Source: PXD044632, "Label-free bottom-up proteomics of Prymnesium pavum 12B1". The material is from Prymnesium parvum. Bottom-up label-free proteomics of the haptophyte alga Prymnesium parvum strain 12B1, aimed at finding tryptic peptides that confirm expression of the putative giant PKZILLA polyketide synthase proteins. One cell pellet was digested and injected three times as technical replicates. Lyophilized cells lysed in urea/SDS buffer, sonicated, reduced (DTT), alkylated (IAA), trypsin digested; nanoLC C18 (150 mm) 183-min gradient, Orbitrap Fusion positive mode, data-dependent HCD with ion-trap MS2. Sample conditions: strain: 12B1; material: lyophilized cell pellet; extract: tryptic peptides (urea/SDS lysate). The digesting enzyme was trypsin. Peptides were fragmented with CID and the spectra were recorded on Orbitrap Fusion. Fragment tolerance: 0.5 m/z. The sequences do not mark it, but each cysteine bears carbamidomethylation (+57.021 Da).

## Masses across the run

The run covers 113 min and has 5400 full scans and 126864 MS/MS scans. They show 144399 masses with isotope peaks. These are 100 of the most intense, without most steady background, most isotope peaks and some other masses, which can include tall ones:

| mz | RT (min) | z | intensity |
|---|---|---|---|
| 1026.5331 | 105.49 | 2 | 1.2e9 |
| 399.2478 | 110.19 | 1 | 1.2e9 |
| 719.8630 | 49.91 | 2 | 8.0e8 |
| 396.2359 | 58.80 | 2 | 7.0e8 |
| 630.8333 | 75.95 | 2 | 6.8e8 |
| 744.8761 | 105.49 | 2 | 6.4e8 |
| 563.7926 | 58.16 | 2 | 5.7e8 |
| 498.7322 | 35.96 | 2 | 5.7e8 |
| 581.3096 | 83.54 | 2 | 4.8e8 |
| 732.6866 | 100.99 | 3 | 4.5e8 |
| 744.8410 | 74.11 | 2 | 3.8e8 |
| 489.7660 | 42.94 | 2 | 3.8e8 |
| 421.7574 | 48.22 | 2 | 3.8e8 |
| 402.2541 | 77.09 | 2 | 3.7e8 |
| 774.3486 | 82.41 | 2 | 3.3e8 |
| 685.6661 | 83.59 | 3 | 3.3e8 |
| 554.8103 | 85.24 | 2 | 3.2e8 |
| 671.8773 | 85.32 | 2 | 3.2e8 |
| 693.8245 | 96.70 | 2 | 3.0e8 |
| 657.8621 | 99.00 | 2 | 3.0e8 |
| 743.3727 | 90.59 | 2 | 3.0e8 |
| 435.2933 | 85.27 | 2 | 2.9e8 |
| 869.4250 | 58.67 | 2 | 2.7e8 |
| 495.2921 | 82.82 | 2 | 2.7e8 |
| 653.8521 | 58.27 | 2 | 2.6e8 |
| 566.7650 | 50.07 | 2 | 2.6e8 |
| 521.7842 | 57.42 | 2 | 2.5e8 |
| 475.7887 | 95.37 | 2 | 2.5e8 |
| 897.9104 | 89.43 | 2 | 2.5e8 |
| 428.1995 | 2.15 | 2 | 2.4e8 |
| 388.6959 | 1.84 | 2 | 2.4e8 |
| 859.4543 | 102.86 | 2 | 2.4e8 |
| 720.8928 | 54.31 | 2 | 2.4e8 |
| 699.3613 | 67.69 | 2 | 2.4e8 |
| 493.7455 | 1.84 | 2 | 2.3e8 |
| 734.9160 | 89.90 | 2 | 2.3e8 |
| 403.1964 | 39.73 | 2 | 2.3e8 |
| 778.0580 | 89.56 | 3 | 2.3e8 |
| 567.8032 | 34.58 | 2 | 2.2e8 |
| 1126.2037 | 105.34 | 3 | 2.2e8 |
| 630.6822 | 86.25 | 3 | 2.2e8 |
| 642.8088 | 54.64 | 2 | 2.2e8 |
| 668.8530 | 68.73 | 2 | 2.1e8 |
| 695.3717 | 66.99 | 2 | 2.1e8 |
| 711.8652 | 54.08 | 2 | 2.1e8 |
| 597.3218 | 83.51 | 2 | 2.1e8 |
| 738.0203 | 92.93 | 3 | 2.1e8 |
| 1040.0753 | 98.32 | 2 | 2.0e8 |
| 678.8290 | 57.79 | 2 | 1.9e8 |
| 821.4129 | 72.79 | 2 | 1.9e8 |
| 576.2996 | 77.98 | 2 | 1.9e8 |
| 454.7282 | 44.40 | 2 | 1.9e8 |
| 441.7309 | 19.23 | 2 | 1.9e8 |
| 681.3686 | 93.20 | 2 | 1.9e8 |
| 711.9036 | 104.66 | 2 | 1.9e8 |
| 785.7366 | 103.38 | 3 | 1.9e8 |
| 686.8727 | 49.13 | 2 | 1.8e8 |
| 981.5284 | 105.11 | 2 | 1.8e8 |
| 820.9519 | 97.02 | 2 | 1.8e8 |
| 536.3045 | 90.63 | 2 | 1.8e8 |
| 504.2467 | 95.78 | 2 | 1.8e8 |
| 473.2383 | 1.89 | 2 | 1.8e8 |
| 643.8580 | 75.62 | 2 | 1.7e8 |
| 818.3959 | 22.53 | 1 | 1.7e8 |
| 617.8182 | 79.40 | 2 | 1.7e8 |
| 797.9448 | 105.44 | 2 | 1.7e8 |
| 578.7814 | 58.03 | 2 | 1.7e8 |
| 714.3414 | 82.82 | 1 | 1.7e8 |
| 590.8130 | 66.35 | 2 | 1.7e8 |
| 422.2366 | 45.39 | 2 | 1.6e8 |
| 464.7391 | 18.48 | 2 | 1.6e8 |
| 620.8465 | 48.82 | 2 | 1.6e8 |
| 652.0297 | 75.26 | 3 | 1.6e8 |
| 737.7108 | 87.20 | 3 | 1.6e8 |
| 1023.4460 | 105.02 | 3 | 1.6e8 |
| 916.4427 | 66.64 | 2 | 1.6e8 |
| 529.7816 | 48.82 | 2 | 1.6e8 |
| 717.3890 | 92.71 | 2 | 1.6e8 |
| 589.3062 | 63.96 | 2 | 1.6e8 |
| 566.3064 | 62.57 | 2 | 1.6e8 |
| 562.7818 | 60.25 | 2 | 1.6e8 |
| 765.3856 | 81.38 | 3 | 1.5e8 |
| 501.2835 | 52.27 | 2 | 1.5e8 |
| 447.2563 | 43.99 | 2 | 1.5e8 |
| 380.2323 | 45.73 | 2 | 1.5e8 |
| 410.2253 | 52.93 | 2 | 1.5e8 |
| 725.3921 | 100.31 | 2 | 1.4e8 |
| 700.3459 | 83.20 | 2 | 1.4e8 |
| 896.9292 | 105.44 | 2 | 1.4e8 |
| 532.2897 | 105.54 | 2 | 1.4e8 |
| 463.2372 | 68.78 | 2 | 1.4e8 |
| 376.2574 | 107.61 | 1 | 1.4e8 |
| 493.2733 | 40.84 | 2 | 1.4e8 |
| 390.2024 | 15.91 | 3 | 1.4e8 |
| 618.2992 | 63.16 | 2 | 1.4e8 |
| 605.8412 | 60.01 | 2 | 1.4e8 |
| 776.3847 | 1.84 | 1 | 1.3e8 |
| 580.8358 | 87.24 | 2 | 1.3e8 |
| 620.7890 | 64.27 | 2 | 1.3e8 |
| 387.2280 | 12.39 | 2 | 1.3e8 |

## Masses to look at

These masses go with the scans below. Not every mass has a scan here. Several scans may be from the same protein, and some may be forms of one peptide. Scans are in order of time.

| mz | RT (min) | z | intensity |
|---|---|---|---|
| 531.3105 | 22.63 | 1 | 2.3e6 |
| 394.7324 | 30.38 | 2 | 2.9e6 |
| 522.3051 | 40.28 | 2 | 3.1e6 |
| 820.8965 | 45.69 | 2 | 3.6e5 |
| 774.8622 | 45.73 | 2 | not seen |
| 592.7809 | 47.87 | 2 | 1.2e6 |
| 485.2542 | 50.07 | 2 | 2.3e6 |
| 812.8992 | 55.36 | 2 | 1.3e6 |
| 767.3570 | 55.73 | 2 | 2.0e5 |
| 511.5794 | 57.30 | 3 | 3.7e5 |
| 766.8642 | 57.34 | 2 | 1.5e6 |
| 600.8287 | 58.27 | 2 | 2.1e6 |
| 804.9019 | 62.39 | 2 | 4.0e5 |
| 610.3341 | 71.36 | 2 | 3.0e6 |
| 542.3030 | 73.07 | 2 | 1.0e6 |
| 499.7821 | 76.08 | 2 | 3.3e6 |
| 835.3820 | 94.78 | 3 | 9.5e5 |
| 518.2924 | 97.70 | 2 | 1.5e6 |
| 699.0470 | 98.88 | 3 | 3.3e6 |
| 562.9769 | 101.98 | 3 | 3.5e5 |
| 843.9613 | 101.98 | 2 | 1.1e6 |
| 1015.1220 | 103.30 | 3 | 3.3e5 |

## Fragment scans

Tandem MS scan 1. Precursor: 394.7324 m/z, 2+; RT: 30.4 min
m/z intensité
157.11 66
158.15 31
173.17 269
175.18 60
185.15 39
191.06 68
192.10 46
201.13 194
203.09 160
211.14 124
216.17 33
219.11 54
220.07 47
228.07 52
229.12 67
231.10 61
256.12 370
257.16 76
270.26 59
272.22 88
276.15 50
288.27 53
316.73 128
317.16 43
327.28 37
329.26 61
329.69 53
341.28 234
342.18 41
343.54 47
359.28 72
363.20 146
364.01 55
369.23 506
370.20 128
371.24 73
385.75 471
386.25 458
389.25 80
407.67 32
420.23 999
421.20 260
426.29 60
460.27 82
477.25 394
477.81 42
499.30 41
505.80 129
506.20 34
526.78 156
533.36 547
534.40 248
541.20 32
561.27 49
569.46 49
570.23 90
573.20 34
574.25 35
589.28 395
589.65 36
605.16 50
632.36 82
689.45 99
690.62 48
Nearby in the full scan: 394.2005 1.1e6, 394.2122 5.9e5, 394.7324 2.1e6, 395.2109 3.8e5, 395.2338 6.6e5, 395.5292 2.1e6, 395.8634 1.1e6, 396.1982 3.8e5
Interpreted peaks: y4 = 420.23; y5 = 533.36; b4 = 369.23; p-H2O^2 = 385.75; b3 = 256.12; y4+i = 421.20; y5+i = 534.40; a4 = 341.28; y3 = 363.20; y6^2 = 316.73; b4+i = 370.20; y7 = 689.45; y6 = 632.36; y1 = 175.18; b5 = 426.29; y2 = 276.15; y7+i = 690.62
Call: VGVLGSTR
Est. probability: 0.99

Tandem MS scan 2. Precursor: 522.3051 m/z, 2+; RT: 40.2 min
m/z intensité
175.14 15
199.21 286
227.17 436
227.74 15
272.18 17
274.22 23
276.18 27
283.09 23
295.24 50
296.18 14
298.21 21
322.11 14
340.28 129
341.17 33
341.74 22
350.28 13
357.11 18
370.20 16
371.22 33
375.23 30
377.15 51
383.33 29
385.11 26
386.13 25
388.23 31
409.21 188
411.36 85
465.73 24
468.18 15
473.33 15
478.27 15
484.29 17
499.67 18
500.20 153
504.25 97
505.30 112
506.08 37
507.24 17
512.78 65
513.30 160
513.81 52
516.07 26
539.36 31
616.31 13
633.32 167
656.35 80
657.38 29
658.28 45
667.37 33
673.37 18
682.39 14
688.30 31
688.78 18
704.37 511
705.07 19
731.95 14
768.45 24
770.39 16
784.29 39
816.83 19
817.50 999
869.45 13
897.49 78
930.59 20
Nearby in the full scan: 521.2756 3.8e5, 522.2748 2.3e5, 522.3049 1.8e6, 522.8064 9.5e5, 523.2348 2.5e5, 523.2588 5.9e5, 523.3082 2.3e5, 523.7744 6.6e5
Interpreted peaks: y7 = 817.50; y6 = 704.37; b2 = 227.17; a2 = 199.21; y7^2 = 409.21; y5 = 633.32; p-H2O^2 = 513.30; b3 = 340.28; y4 = 505.30; b4 = 411.36; b8 = 897.49; y3 = 377.15; b6 = 667.37; b5 = 539.36; a4 = 383.33; y2 = 276.18; b7 = 768.45; y8^2 = 465.73; y8 = 930.59
Call: LLIAQQTEK
Est. probability: 0.99

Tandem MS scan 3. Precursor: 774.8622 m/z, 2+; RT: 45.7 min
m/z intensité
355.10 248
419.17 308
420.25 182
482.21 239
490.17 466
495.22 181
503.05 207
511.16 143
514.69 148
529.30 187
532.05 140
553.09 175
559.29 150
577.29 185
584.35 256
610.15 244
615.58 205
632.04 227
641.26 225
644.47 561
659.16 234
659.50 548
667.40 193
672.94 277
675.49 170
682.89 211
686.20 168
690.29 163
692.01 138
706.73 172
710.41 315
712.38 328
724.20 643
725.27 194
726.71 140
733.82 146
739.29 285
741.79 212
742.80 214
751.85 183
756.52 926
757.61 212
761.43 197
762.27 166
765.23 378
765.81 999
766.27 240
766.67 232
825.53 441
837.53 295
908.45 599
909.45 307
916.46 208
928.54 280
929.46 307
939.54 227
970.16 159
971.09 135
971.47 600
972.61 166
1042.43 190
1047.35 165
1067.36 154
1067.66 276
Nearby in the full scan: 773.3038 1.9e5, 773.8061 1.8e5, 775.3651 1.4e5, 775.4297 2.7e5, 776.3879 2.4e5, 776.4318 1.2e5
Interpreted peaks: p-H2O^2 = 765.81; y6 = 724.20; y8 = 908.45; b8 = 825.53; b7 = 712.38; y7^2 = 419.17; y8+i = 909.45; y7 = 837.53; b11 = 1067.66; y5 = 610.15; y3 = 482.21; b9 = 939.54; b6 = 641.26; y12^2 = 682.89; y6+i = 725.27; b5-H2O = 495.22; y4 = 553.09
Call: ALQEAQAINGACM(+15.99)R
Est. probability: 0.99

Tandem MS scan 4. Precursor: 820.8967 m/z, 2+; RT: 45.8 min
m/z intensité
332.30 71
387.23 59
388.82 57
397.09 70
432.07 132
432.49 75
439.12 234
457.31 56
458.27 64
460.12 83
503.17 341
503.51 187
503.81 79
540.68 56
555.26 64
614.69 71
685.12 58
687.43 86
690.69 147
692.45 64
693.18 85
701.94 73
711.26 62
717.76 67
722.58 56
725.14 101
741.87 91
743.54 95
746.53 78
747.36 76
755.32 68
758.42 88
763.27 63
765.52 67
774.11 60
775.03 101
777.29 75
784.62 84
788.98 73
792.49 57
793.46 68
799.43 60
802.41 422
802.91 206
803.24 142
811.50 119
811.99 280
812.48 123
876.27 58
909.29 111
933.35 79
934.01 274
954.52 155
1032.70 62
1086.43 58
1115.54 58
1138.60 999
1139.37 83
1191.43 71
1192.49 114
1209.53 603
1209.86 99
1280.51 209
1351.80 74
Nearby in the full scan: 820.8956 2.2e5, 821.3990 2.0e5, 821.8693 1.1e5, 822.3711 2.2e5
Interpreted peaks: y12 = 1138.60; y13 = 1209.53; b6 = 503.17; p-H2O^2 = 811.99; y14 = 1280.51; y10 = 954.52; b5 = 432.07; y8 = 812.48; b10-H2O = 811.50; y7 = 725.14; b9 = 758.42; b8 = 687.43; y15 = 1351.80; y3 = 397.09
Call: AM(+15.99)AAAAP(+15.99)AAASSGALSYK
Est. probability: 0.75

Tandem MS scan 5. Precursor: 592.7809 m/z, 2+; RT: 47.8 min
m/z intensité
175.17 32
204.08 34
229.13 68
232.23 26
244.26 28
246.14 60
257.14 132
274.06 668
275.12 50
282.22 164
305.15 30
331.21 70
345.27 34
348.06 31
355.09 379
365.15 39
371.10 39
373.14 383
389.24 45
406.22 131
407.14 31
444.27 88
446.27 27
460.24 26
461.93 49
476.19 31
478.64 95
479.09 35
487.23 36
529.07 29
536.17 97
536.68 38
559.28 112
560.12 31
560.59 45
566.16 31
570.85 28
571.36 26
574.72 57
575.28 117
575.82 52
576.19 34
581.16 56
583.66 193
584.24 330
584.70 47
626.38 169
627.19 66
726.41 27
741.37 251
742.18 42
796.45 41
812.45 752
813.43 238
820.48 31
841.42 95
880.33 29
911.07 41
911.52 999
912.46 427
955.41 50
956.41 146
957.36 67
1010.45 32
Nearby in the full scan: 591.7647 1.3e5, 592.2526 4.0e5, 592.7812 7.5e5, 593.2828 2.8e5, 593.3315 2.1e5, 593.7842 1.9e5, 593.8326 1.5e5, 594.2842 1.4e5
Interpreted peaks: y9 = 911.52; y8 = 812.45; b2 = 274.06; y9+i = 912.46; b3 = 373.14; b3-H2O = 355.09; p-H2O^2 = 584.24; y7 = 741.37; y8+i = 813.43; y6 = 626.38; b2-NH3 = 257.14; y4 = 406.22; b5 = 559.28; y10^2 = 536.17; b4 = 444.27; y6+i = 627.19; a2 = 246.14; y4-NH3 = 389.24; y7+i = 742.18; y2 = 204.08; a3 = 345.27; a10 = 1010.45; b5+i = 560.12; y4+i = 407.14; y3 = 305.15; b8 = 880.33
Call: LCVADGYTTGK
Est. probability: 0.99

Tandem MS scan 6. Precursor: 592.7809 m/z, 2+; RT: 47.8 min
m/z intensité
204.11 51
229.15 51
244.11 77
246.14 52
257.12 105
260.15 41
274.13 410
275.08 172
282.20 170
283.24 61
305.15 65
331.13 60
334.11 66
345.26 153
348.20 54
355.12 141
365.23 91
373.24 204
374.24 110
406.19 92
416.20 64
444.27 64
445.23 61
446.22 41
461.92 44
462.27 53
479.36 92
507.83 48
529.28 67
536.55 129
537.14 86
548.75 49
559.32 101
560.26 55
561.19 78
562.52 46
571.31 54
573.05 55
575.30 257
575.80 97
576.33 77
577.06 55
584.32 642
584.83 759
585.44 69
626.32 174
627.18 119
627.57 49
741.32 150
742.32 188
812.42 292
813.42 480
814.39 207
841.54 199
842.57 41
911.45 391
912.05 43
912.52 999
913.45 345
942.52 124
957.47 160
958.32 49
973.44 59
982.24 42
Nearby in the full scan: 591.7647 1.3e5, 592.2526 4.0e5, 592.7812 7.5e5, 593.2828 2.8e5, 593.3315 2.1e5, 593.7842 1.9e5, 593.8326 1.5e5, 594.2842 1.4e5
The same precursor as scan 5 and at about the same time. The peaks in common include scan 5's y2, y3, y4, y6, y7, y8, y9 and y10^2.
Interpreted peaks: b2 = 274.13; y9 = 911.45; y8 = 812.42; b3 = 373.24; y6 = 626.32; a3 = 345.26; y7 = 741.32; b3-H2O = 355.12; y10^2 = 536.55; b2-NH3 = 257.12; b5 = 559.32; y4 = 406.19; y3 = 305.15; a4 = 416.20; b4 = 444.27; a2 = 246.14; y2 = 204.11
Call: LCVADGYTTGK
Est. probability: 0.99

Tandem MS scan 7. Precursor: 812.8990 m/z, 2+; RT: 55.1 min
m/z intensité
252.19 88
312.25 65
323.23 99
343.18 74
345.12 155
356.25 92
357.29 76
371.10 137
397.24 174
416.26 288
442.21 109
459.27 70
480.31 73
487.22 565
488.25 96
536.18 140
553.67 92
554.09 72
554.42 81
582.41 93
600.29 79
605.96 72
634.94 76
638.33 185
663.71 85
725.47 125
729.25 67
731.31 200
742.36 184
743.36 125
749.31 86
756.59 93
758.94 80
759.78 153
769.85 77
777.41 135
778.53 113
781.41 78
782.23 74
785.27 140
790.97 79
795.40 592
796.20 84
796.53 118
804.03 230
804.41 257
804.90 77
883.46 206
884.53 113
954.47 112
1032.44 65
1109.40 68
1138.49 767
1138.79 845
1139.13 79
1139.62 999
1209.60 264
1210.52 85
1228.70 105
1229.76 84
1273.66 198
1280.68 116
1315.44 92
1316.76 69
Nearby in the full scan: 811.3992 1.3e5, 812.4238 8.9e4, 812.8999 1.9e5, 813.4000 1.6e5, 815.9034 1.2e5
Interpreted peaks: y12 = 1138.79; b10-H2O or y8-NH3 = 795.40; b6 = 487.22; b5 = 416.26; y13 = 1209.60; p-H2O^2 = 804.03; y9 = 883.46; y6 = 638.33; b9 = 742.36; y3 = 397.24; b4 = 345.12; y17^2 = 777.41; y7 = 725.47; y14 = 1280.68; y9+i = 884.53; y10 = 954.47; y9^2 = 442.21; b15 = 1228.70; b6+i = 488.25; b7-H2O = 582.41; y13+i = 1210.52; b15+i = 1229.76; b7 = 600.29; a6 = 459.27
Call: AMAAAAP(+15.99)AAASSGALSYK
Est. probability: 0.99

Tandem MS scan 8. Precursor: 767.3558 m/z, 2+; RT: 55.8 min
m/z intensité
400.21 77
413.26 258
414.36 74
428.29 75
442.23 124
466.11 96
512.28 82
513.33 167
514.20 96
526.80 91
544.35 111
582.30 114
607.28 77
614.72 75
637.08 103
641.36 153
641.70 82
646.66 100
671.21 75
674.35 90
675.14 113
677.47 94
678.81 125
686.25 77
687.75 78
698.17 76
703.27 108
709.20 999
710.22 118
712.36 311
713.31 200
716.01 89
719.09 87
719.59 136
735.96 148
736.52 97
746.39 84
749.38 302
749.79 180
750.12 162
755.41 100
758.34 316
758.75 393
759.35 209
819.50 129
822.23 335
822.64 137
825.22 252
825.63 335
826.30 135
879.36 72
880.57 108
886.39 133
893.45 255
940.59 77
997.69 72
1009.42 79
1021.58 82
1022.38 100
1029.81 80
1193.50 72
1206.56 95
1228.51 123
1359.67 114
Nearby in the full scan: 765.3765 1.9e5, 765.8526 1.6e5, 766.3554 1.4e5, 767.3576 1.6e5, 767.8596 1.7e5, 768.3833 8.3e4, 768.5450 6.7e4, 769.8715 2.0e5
Compared with scan 3, this peptide measures about 15.01 Da lighter. Shared peaks include scan 3's b6, b7 and b8. Shifted by that mass: that scan's y6 to 709.20, y7 to 822.23, y8 to 893.45.
Interpreted peaks: y6 = 709.20; p-H2O^2 = 758.75; b8 = 825.63; y7 = 822.23; b7 = 712.36; y8 = 893.45; b5 = 513.33; b6 = 641.36; b4 = 442.23; b12 = 1228.51; y6+i = 710.22; b13 = 1359.67; y3 = 466.11; y9 = 1021.58; b9 = 940.59; b10 = 997.69
Call: ALQEAQAIN(+0.98)GACMR
Est. probability: 0.98

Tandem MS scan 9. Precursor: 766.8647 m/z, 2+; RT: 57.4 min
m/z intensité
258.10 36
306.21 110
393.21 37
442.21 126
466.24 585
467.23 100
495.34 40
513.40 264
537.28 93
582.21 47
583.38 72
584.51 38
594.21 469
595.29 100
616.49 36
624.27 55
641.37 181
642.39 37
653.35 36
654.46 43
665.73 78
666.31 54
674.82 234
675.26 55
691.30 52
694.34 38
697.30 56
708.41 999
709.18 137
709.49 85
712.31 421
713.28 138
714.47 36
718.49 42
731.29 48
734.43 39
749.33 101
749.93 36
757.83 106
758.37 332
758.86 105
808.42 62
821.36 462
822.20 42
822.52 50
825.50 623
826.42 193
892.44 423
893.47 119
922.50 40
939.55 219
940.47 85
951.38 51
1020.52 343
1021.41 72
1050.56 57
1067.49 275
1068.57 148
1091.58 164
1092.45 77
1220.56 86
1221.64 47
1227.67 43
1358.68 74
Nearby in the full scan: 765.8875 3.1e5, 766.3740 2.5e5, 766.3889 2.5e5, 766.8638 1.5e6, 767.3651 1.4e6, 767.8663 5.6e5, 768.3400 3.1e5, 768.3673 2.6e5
Against scan 8, this peptide measures about 0.98 Da lighter. Shared peaks include that scan's b4, b5, b6, b7, b8 and y3.
Interpreted peaks: y6 = 708.41; b8 = 825.50; y3 = 466.24; y5 = 594.21; y7 = 821.36; y8 = 892.44; b7 = 712.31; y9 = 1020.52; b11 = 1067.49; b5 = 513.40; y12^2 = 674.82; b9 = 939.55; b8+i = 826.42; b6 = 641.37; y10 = 1091.58; b11+i = 1068.57; b7+i = 713.28; b4 = 442.21; y8+i = 893.47; y2 = 306.21; p-H2O^2 = 757.83; y3+i = 467.23; y5+i = 595.29; y4 = 537.28; y11 = 1220.56; b9+i = 940.47; y10+i = 1092.45; b13 = 1358.68; y9+i = 1021.41; b8-NH3 = 808.42; b11-NH3 = 1050.56; b6-NH3 = 624.27; y6-NH3 = 691.30; y11+i = 1221.64; b12 = 1227.67; y7+i = 822.20; b9-NH3 = 922.50; b5-H2O = 495.34; b7-H2O = 694.34; b6+i = 642.39
Call: ALQEAQAINGACMR
Est. probability: 0.99

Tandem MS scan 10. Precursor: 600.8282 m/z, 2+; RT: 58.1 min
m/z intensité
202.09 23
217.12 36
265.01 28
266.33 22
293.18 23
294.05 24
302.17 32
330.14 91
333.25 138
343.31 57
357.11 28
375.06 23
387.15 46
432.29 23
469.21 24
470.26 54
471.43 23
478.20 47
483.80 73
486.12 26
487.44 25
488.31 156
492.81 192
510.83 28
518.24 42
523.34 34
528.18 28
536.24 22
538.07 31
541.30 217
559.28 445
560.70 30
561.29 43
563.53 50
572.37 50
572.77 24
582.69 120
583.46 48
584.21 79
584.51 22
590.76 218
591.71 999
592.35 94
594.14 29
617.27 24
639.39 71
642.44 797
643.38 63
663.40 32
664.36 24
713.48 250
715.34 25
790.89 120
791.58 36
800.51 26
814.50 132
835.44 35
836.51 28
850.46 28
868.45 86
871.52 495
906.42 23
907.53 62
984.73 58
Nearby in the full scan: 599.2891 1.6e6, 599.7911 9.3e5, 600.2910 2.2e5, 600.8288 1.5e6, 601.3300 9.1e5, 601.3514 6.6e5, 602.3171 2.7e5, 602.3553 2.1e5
Interpreted peaks: p-H2O^2 = 591.71; y6 = 642.44; y9 = 871.52; b6 = 559.28; y7 = 713.48; b6-H2O = 541.30; y10^2 = 492.81; b5 = 488.31; y3 = 333.25; y8 = 814.50; b3 = 330.14; b9 = 868.45; y6+i = 643.38; b5-H2O = 470.26; b4 = 387.15; b2 = 217.12; a3 = 302.17; b9-H2O = 850.46; y4 = 432.29; b5-H2O+i = 471.43
Call: TDIGTAPLVASR
Est. probability: 0.99

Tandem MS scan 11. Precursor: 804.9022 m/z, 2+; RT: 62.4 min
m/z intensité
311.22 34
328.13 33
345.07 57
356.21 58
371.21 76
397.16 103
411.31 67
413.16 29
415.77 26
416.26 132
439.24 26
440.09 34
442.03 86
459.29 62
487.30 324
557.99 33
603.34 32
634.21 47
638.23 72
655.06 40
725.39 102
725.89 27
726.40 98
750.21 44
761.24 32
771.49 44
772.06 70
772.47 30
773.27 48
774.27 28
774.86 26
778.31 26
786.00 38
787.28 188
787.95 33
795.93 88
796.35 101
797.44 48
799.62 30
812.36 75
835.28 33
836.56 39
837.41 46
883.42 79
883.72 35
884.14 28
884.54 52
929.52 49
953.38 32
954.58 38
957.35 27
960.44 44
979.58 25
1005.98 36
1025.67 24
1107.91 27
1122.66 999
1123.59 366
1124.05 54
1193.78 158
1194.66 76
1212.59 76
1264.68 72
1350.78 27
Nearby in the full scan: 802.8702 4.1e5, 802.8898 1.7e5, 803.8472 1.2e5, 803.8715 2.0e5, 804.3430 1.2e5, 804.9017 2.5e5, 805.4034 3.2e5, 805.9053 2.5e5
Compared with scan 7, the neutral mass is about 15.99 Da lighter. Recurring here: that scan's b4, b5, b6, y3, y7, y9, y9^2 and y10. Shifted by that mass: that scan's b15 to 1212.59, y12 to 1122.66, y13 to 1193.78, y14 to 1264.68.
Interpreted peaks: y12 = 1122.66; y12+i = 1123.59; b6 = 487.30; y13 = 1193.78; b5 = 416.26; y3 = 397.16; y7 = 725.39; p-H2O^2 = 795.93; y9^2 = 442.03; y9 = 883.42; b15 = 1212.59; y8 = 812.36; y14 = 1264.68; a6 = 459.29; b4 = 345.07; y10 = 954.58; b12-H2O = 953.38; y11 = 1025.67
Call: AMAAAAPAAASSGALSYK
Est. probability: 0.99

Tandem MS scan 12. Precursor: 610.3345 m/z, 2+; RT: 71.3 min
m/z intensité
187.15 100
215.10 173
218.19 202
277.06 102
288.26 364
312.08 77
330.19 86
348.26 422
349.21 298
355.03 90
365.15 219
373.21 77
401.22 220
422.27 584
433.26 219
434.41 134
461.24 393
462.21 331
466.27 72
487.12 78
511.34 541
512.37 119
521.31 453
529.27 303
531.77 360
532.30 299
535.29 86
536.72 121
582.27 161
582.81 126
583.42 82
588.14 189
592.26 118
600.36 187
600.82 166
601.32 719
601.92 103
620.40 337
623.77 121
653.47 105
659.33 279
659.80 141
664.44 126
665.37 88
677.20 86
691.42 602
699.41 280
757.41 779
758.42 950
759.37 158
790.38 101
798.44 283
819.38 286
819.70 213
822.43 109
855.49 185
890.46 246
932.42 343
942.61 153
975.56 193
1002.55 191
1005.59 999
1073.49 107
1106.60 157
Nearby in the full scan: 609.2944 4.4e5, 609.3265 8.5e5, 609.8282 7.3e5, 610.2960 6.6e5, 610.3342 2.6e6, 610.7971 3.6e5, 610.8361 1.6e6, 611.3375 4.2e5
Interpreted peaks: y10 = 1005.59; p-H2O^2 = 601.32; y7 = 691.42; y4 = 422.27; b5-H2O = 511.34; y5 = 521.31; y6 = 620.40; b5 = 529.27; y8 = 819.38; b8 = 798.44; b7 = 699.41; y9 = 890.46; b4 = 401.22; y3 = 365.15; y2 = 218.19; b10 = 1002.55; b6 = 600.36; b9 = 855.49; b2 = 215.10; b6-H2O = 582.27; y11 = 1106.60; b5-H2O+i = 512.37; b11 = 1073.49; a2 = 187.15; b3 = 330.19; b3-H2O = 312.08; a4 = 373.21
Call: ITDAQAVVGFAK
Est. probability: 0.99

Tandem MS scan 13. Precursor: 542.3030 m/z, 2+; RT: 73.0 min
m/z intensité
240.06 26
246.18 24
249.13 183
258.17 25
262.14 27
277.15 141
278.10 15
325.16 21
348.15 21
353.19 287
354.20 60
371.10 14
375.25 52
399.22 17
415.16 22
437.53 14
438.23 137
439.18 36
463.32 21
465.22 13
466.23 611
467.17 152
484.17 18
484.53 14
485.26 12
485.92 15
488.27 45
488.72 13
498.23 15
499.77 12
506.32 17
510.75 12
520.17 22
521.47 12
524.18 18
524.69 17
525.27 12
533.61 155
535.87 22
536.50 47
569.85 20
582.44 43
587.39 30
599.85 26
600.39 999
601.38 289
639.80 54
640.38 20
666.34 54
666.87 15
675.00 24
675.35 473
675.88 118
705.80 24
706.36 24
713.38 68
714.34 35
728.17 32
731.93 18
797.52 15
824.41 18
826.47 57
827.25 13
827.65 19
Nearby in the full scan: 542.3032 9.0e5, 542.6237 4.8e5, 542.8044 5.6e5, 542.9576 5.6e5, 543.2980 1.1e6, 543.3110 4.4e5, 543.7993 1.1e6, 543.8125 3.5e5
Interpreted peaks: y5 = 600.39; b4-H2O = 466.23; y5+i = 601.38; b3-H2O = 353.19; p-H2O^2 = 533.61; b4-H2O+i = 467.17; y6 = 713.38; y7 = 826.47; y3 = 375.25; y6+i = 714.34; y2 = 262.14; b2-H2O = 240.06; b2 = 258.17
Call: EQLLPQLDK
Est. probability: 0.98

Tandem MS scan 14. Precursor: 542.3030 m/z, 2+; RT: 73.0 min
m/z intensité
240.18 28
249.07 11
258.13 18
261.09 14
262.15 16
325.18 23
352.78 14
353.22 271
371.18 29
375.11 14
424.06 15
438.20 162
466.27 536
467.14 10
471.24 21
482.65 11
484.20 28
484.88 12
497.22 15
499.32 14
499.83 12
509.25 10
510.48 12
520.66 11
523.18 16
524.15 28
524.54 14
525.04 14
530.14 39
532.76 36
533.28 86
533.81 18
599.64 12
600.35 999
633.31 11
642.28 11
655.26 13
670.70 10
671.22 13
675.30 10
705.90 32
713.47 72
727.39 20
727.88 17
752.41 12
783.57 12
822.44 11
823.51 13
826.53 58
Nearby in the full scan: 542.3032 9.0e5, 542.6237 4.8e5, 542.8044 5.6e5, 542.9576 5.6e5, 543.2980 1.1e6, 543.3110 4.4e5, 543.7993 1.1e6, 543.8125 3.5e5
Same precursor as scan 13 and at about the same time. The peaks in common include scan 13's y5, y6 and y7.
Interpreted peaks: y5 = 600.35; b4-H2O = 466.27; b3-H2O = 353.22; p-H2O^2 = 533.28; y6 = 713.47; y7 = 826.53; b3 = 371.18; b4 = 484.20; b2-H2O = 240.18; b4-H2O+i = 467.14
Call: EQLLPQLDK
Est. probability: 0.99

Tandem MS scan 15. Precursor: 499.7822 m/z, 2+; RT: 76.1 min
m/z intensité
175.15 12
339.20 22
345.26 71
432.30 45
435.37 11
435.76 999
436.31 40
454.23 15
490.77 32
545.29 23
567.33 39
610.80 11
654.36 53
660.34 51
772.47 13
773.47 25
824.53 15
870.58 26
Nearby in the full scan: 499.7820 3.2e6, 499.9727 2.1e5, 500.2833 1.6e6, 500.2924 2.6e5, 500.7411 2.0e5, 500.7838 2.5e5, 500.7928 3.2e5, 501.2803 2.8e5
Interpreted peaks: y8^2 = 435.76; y3 = 345.26; b7 = 654.36; y6 = 660.34; y4 = 432.30; b5-H2O = 436.31; b6 = 567.33; p-H2O^2 = 490.77; y8 = 870.58; y7 = 773.47; y5 = 545.29; b4 = 339.20; b5 = 454.23; b9 = 824.53; y1 = 175.15
Call: GAPIDLSGLR
Est. probability: 0.99

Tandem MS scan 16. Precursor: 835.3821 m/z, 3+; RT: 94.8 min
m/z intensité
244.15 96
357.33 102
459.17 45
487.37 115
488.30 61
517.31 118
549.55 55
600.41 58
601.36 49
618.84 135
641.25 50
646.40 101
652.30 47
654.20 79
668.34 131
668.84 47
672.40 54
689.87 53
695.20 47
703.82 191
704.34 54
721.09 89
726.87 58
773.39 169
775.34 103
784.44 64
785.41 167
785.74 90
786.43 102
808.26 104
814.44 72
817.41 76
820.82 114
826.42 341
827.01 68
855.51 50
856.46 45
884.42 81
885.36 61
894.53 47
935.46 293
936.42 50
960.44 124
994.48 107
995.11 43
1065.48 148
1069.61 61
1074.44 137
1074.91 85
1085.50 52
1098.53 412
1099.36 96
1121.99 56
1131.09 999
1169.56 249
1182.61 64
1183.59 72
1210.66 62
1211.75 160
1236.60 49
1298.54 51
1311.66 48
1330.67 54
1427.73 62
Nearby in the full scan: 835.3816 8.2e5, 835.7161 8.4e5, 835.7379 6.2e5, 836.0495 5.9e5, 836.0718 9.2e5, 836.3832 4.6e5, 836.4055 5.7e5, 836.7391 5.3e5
Interpreted peaks: b20^2 = 1131.09; y8 = 1098.53; y7 = 935.46; y9 = 1169.56; b14^2 = 703.82; b15^2 = 785.41; b19-H2O^2 = 1065.48; b19^2 = 1074.44; b12^2 = 618.84; b13^2 = 668.34; y4 = 517.31; b18^2 = 994.48; y6 = 775.34; y3 = 357.33; y5 = 646.40; y2 = 244.15; y8+i = 1099.36; y7+i = 936.42; b12 = 1236.60
Call: VAGDHLQSIDEAVAYCEECLPK
Est. probability: 0.99

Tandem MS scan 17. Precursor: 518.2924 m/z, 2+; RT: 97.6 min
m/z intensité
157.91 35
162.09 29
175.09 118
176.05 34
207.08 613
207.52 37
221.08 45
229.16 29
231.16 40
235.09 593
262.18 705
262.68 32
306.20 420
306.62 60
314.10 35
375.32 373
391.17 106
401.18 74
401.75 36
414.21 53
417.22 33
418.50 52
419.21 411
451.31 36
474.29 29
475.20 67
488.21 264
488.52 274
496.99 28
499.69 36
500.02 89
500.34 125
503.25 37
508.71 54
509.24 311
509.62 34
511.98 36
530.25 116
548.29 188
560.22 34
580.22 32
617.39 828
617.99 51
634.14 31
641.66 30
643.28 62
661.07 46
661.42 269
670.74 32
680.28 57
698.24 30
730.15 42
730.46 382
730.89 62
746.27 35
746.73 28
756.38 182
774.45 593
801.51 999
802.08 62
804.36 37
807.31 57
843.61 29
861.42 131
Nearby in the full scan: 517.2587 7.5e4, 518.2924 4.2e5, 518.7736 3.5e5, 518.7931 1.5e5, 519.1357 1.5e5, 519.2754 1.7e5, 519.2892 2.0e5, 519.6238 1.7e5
Interpreted peaks: y7 = 801.51; y5 = 617.39; y2 = 262.18; a2 = 207.08; b2 = 235.09; b7 = 774.45; b3 = 306.20; b4 = 419.21; y6 = 730.46; y3 = 375.32; p-H2O^2 = 509.24; y4 = 488.52; b6 = 661.42; b5 = 548.29; b7-H2O = 756.38; b8 = 861.42; y1 = 175.09; b5-H2O = 530.25; a4 = 391.17; b6-H2O = 643.28
Call: SFALELLSR
Est. probability: 0.99

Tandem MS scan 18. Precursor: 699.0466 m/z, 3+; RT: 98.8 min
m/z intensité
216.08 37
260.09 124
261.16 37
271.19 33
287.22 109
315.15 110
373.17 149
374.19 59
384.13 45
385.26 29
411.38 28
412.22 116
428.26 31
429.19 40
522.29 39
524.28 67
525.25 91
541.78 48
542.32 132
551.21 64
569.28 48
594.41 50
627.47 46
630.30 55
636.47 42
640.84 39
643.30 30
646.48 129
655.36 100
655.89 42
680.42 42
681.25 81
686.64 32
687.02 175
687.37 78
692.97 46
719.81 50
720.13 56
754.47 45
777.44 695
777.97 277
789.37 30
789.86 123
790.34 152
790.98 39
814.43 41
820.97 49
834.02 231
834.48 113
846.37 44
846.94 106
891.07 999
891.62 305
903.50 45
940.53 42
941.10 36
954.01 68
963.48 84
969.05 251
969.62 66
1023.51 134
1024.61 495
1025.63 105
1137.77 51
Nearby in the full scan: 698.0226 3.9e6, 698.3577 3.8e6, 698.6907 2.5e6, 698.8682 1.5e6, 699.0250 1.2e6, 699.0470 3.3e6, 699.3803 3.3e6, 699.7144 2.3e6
Interpreted peaks: y17^2 = 891.07; y15^2 = 777.44; y19^2 = 969.05; y16^2 = 834.02; b6 = 542.32; y19^3 or y13-H2O^2 = 646.48; b5-NH3 = 412.22; b4 = 315.15; a4 = 287.22; y13^2 = 655.36; b6-NH3 or y10-H2O^2 = 525.25; b6-H2O = 524.28; y14^2 = 720.13; b5 = 429.19; b3 = 216.08
Call: SAGVNIDEGNALVDAIKPLAK
Est. probability: 0.90

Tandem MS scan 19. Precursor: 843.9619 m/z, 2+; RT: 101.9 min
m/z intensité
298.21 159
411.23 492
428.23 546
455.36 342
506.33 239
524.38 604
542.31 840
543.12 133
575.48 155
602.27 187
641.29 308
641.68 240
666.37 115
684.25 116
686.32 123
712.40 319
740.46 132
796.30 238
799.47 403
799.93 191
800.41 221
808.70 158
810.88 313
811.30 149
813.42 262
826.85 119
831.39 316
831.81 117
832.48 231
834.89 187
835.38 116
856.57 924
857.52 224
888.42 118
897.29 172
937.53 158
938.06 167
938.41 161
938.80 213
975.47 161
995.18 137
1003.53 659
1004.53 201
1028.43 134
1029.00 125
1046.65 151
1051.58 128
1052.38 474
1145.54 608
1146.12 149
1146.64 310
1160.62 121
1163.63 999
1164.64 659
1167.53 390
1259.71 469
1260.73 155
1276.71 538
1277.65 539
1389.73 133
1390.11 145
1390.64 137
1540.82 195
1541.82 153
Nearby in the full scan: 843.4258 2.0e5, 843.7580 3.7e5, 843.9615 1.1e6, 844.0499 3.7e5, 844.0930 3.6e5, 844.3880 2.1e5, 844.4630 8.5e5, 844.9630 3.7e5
Interpreted peaks: y11 = 1163.63; y9 = 856.57; y5 = 542.31; y11+i = 1164.64; y10 = 1003.53; b11 = 1145.54; b5 = 524.38; y4 = 428.23; y12+i = 1277.65; y12 = 1276.71; b4 = 411.23; b12 = 1259.71; y8 = 799.47; y7 = 712.40; b7 = 831.39; y6 = 641.29; b7-H2O = 813.42; b5-H2O = 506.33; y9+i = 857.52; y10+i = 1004.53; b15 = 1540.82; p-H2O^2 = 834.89; b9 = 975.47; b3 = 298.21; b12+i = 1260.73; b15+i = 1541.82; b10 = 1046.65; b10-H2O = 1028.43; y13 = 1389.73; y5+i = 543.12; b8 = 888.42; b6 = 684.25; b6-H2O = 666.37
Call: TPVLLCFGSAVNPAIK
Est. probability: 0.99

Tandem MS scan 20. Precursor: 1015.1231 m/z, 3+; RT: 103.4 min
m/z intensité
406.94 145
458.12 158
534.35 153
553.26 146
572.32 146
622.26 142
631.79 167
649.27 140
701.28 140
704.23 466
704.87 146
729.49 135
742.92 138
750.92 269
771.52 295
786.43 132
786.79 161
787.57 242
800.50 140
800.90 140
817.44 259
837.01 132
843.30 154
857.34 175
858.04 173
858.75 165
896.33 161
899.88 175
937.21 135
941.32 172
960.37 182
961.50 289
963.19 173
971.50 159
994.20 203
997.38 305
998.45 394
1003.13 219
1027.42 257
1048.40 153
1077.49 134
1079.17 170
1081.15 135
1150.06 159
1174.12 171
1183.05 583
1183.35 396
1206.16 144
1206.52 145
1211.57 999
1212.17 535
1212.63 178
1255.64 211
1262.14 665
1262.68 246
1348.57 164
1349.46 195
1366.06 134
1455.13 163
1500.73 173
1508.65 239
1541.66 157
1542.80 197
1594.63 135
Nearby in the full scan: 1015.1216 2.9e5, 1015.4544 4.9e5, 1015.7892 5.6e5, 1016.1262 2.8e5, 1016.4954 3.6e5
Interpreted peaks: y23^2 = 1211.57; y24^2 = 1262.14; y22^2 = 1183.05; y6 = 704.23; y18^2 = 998.45; y7 = 817.44; y19^2 = 1027.42; b26^2 = 1349.46; y13 = 1500.73; y16^2 or b18^2 = 896.33; b11 = 1048.40; y9^2 = 534.35; b6 = 622.26; y7-NH3 = 800.50; y27^3 = 937.21; y20^2 or a12 = 1077.49
Call: AYNGDTGPNTGGM(+15.99)GAYSCADHLLPFLTAR
Est. probability: 0.90

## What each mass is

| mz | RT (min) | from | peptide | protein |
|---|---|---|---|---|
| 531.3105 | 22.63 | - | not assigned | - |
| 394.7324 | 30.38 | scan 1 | VGVLGSTR | ATP-grasp domain-containing protein (A0AB34JWF2) |
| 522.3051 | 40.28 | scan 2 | LLIAQQTEK | ATP-grasp domain-containing protein (A0AB34JWF2) |
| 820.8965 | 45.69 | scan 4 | AM(+15.99)AAAAP(+15.99)AAASSGALSYK (uncertain) | ATP-grasp domain-containing protein (A0AB34JWF2), if the peptide is right |
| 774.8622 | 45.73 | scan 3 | ALQEAQAINGACM(+15.99)R | ATP-grasp domain-containing protein (A0AB34JWF2) |
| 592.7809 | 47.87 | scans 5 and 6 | LCVADGYTTGK | ATP-grasp domain-containing protein (A0AB34JWF2) |
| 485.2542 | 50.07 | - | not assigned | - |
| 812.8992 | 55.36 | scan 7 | AMAAAAP(+15.99)AAASSGALSYK | ATP-grasp domain-containing protein (A0AB34JWF2) |
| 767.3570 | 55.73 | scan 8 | ALQEAQAIN(+0.98)GACMR | ATP-grasp domain-containing protein (A0AB34JWF2) |
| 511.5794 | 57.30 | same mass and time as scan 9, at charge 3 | ALQEAQAINGACMR | ATP-grasp domain-containing protein (A0AB34JWF2) |
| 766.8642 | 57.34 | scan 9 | ALQEAQAINGACMR | ATP-grasp domain-containing protein (A0AB34JWF2) |
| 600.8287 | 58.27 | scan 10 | TDIGTAPLVASR | ATP-grasp domain-containing protein (A0AB34JWF2) |
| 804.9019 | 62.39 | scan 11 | AMAAAAPAAASSGALSYK | ATP-grasp domain-containing protein (A0AB34JWF2) |
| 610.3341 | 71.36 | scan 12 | ITDAQAVVGFAK | ATP-grasp domain-containing protein (A0AB34JWF2) |
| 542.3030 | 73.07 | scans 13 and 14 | EQLLPQLDK | ATP-grasp domain-containing protein (A0AB34JWF2) |
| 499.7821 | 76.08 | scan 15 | GAPIDLSGLR | ATP-grasp domain-containing protein (A0AB34JWF2) |
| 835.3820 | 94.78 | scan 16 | VAGDHLQSIDEAVAYCEECLPK | ATP-grasp domain-containing protein (A0AB34JWF2) |
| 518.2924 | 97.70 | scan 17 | SFALELLSR | ATP-grasp domain-containing protein (A0AB34JWF2) |
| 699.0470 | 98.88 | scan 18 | SAGVNIDEGNALVDAIKPLAK | ATP-grasp domain-containing protein (A0AB34JWF2) |
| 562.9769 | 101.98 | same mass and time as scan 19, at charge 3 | TPVLLCFGSAVNPAIK | ATP-grasp domain-containing protein (A0AB34JWF2) |
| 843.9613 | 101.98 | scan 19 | TPVLLCFGSAVNPAIK | ATP-grasp domain-containing protein (A0AB34JWF2) |
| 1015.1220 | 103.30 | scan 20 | AYNGDTGPNTGGM(+15.99)GAYSCADHLLPFLTAR | ATP-grasp domain-containing protein (A0AB34JWF2) |

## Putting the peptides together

- Scans 1, 2, 3, 5, 6, 7, 8, 9, 10, 11, 12, 13, 14, 15, 16, 17, 18, 19 and 20: 14 peptides of ATP-grasp domain-containing protein (AB1Y20_020128, A0AB34JWF2). These scans cover residues 35-50, 52-74, 119-127, 172-193, 228-270, 363-372, 428-439, 458-465, 647-685, 726-734 and 822-830 of its 1018 residues. Scan 4 may belong here too.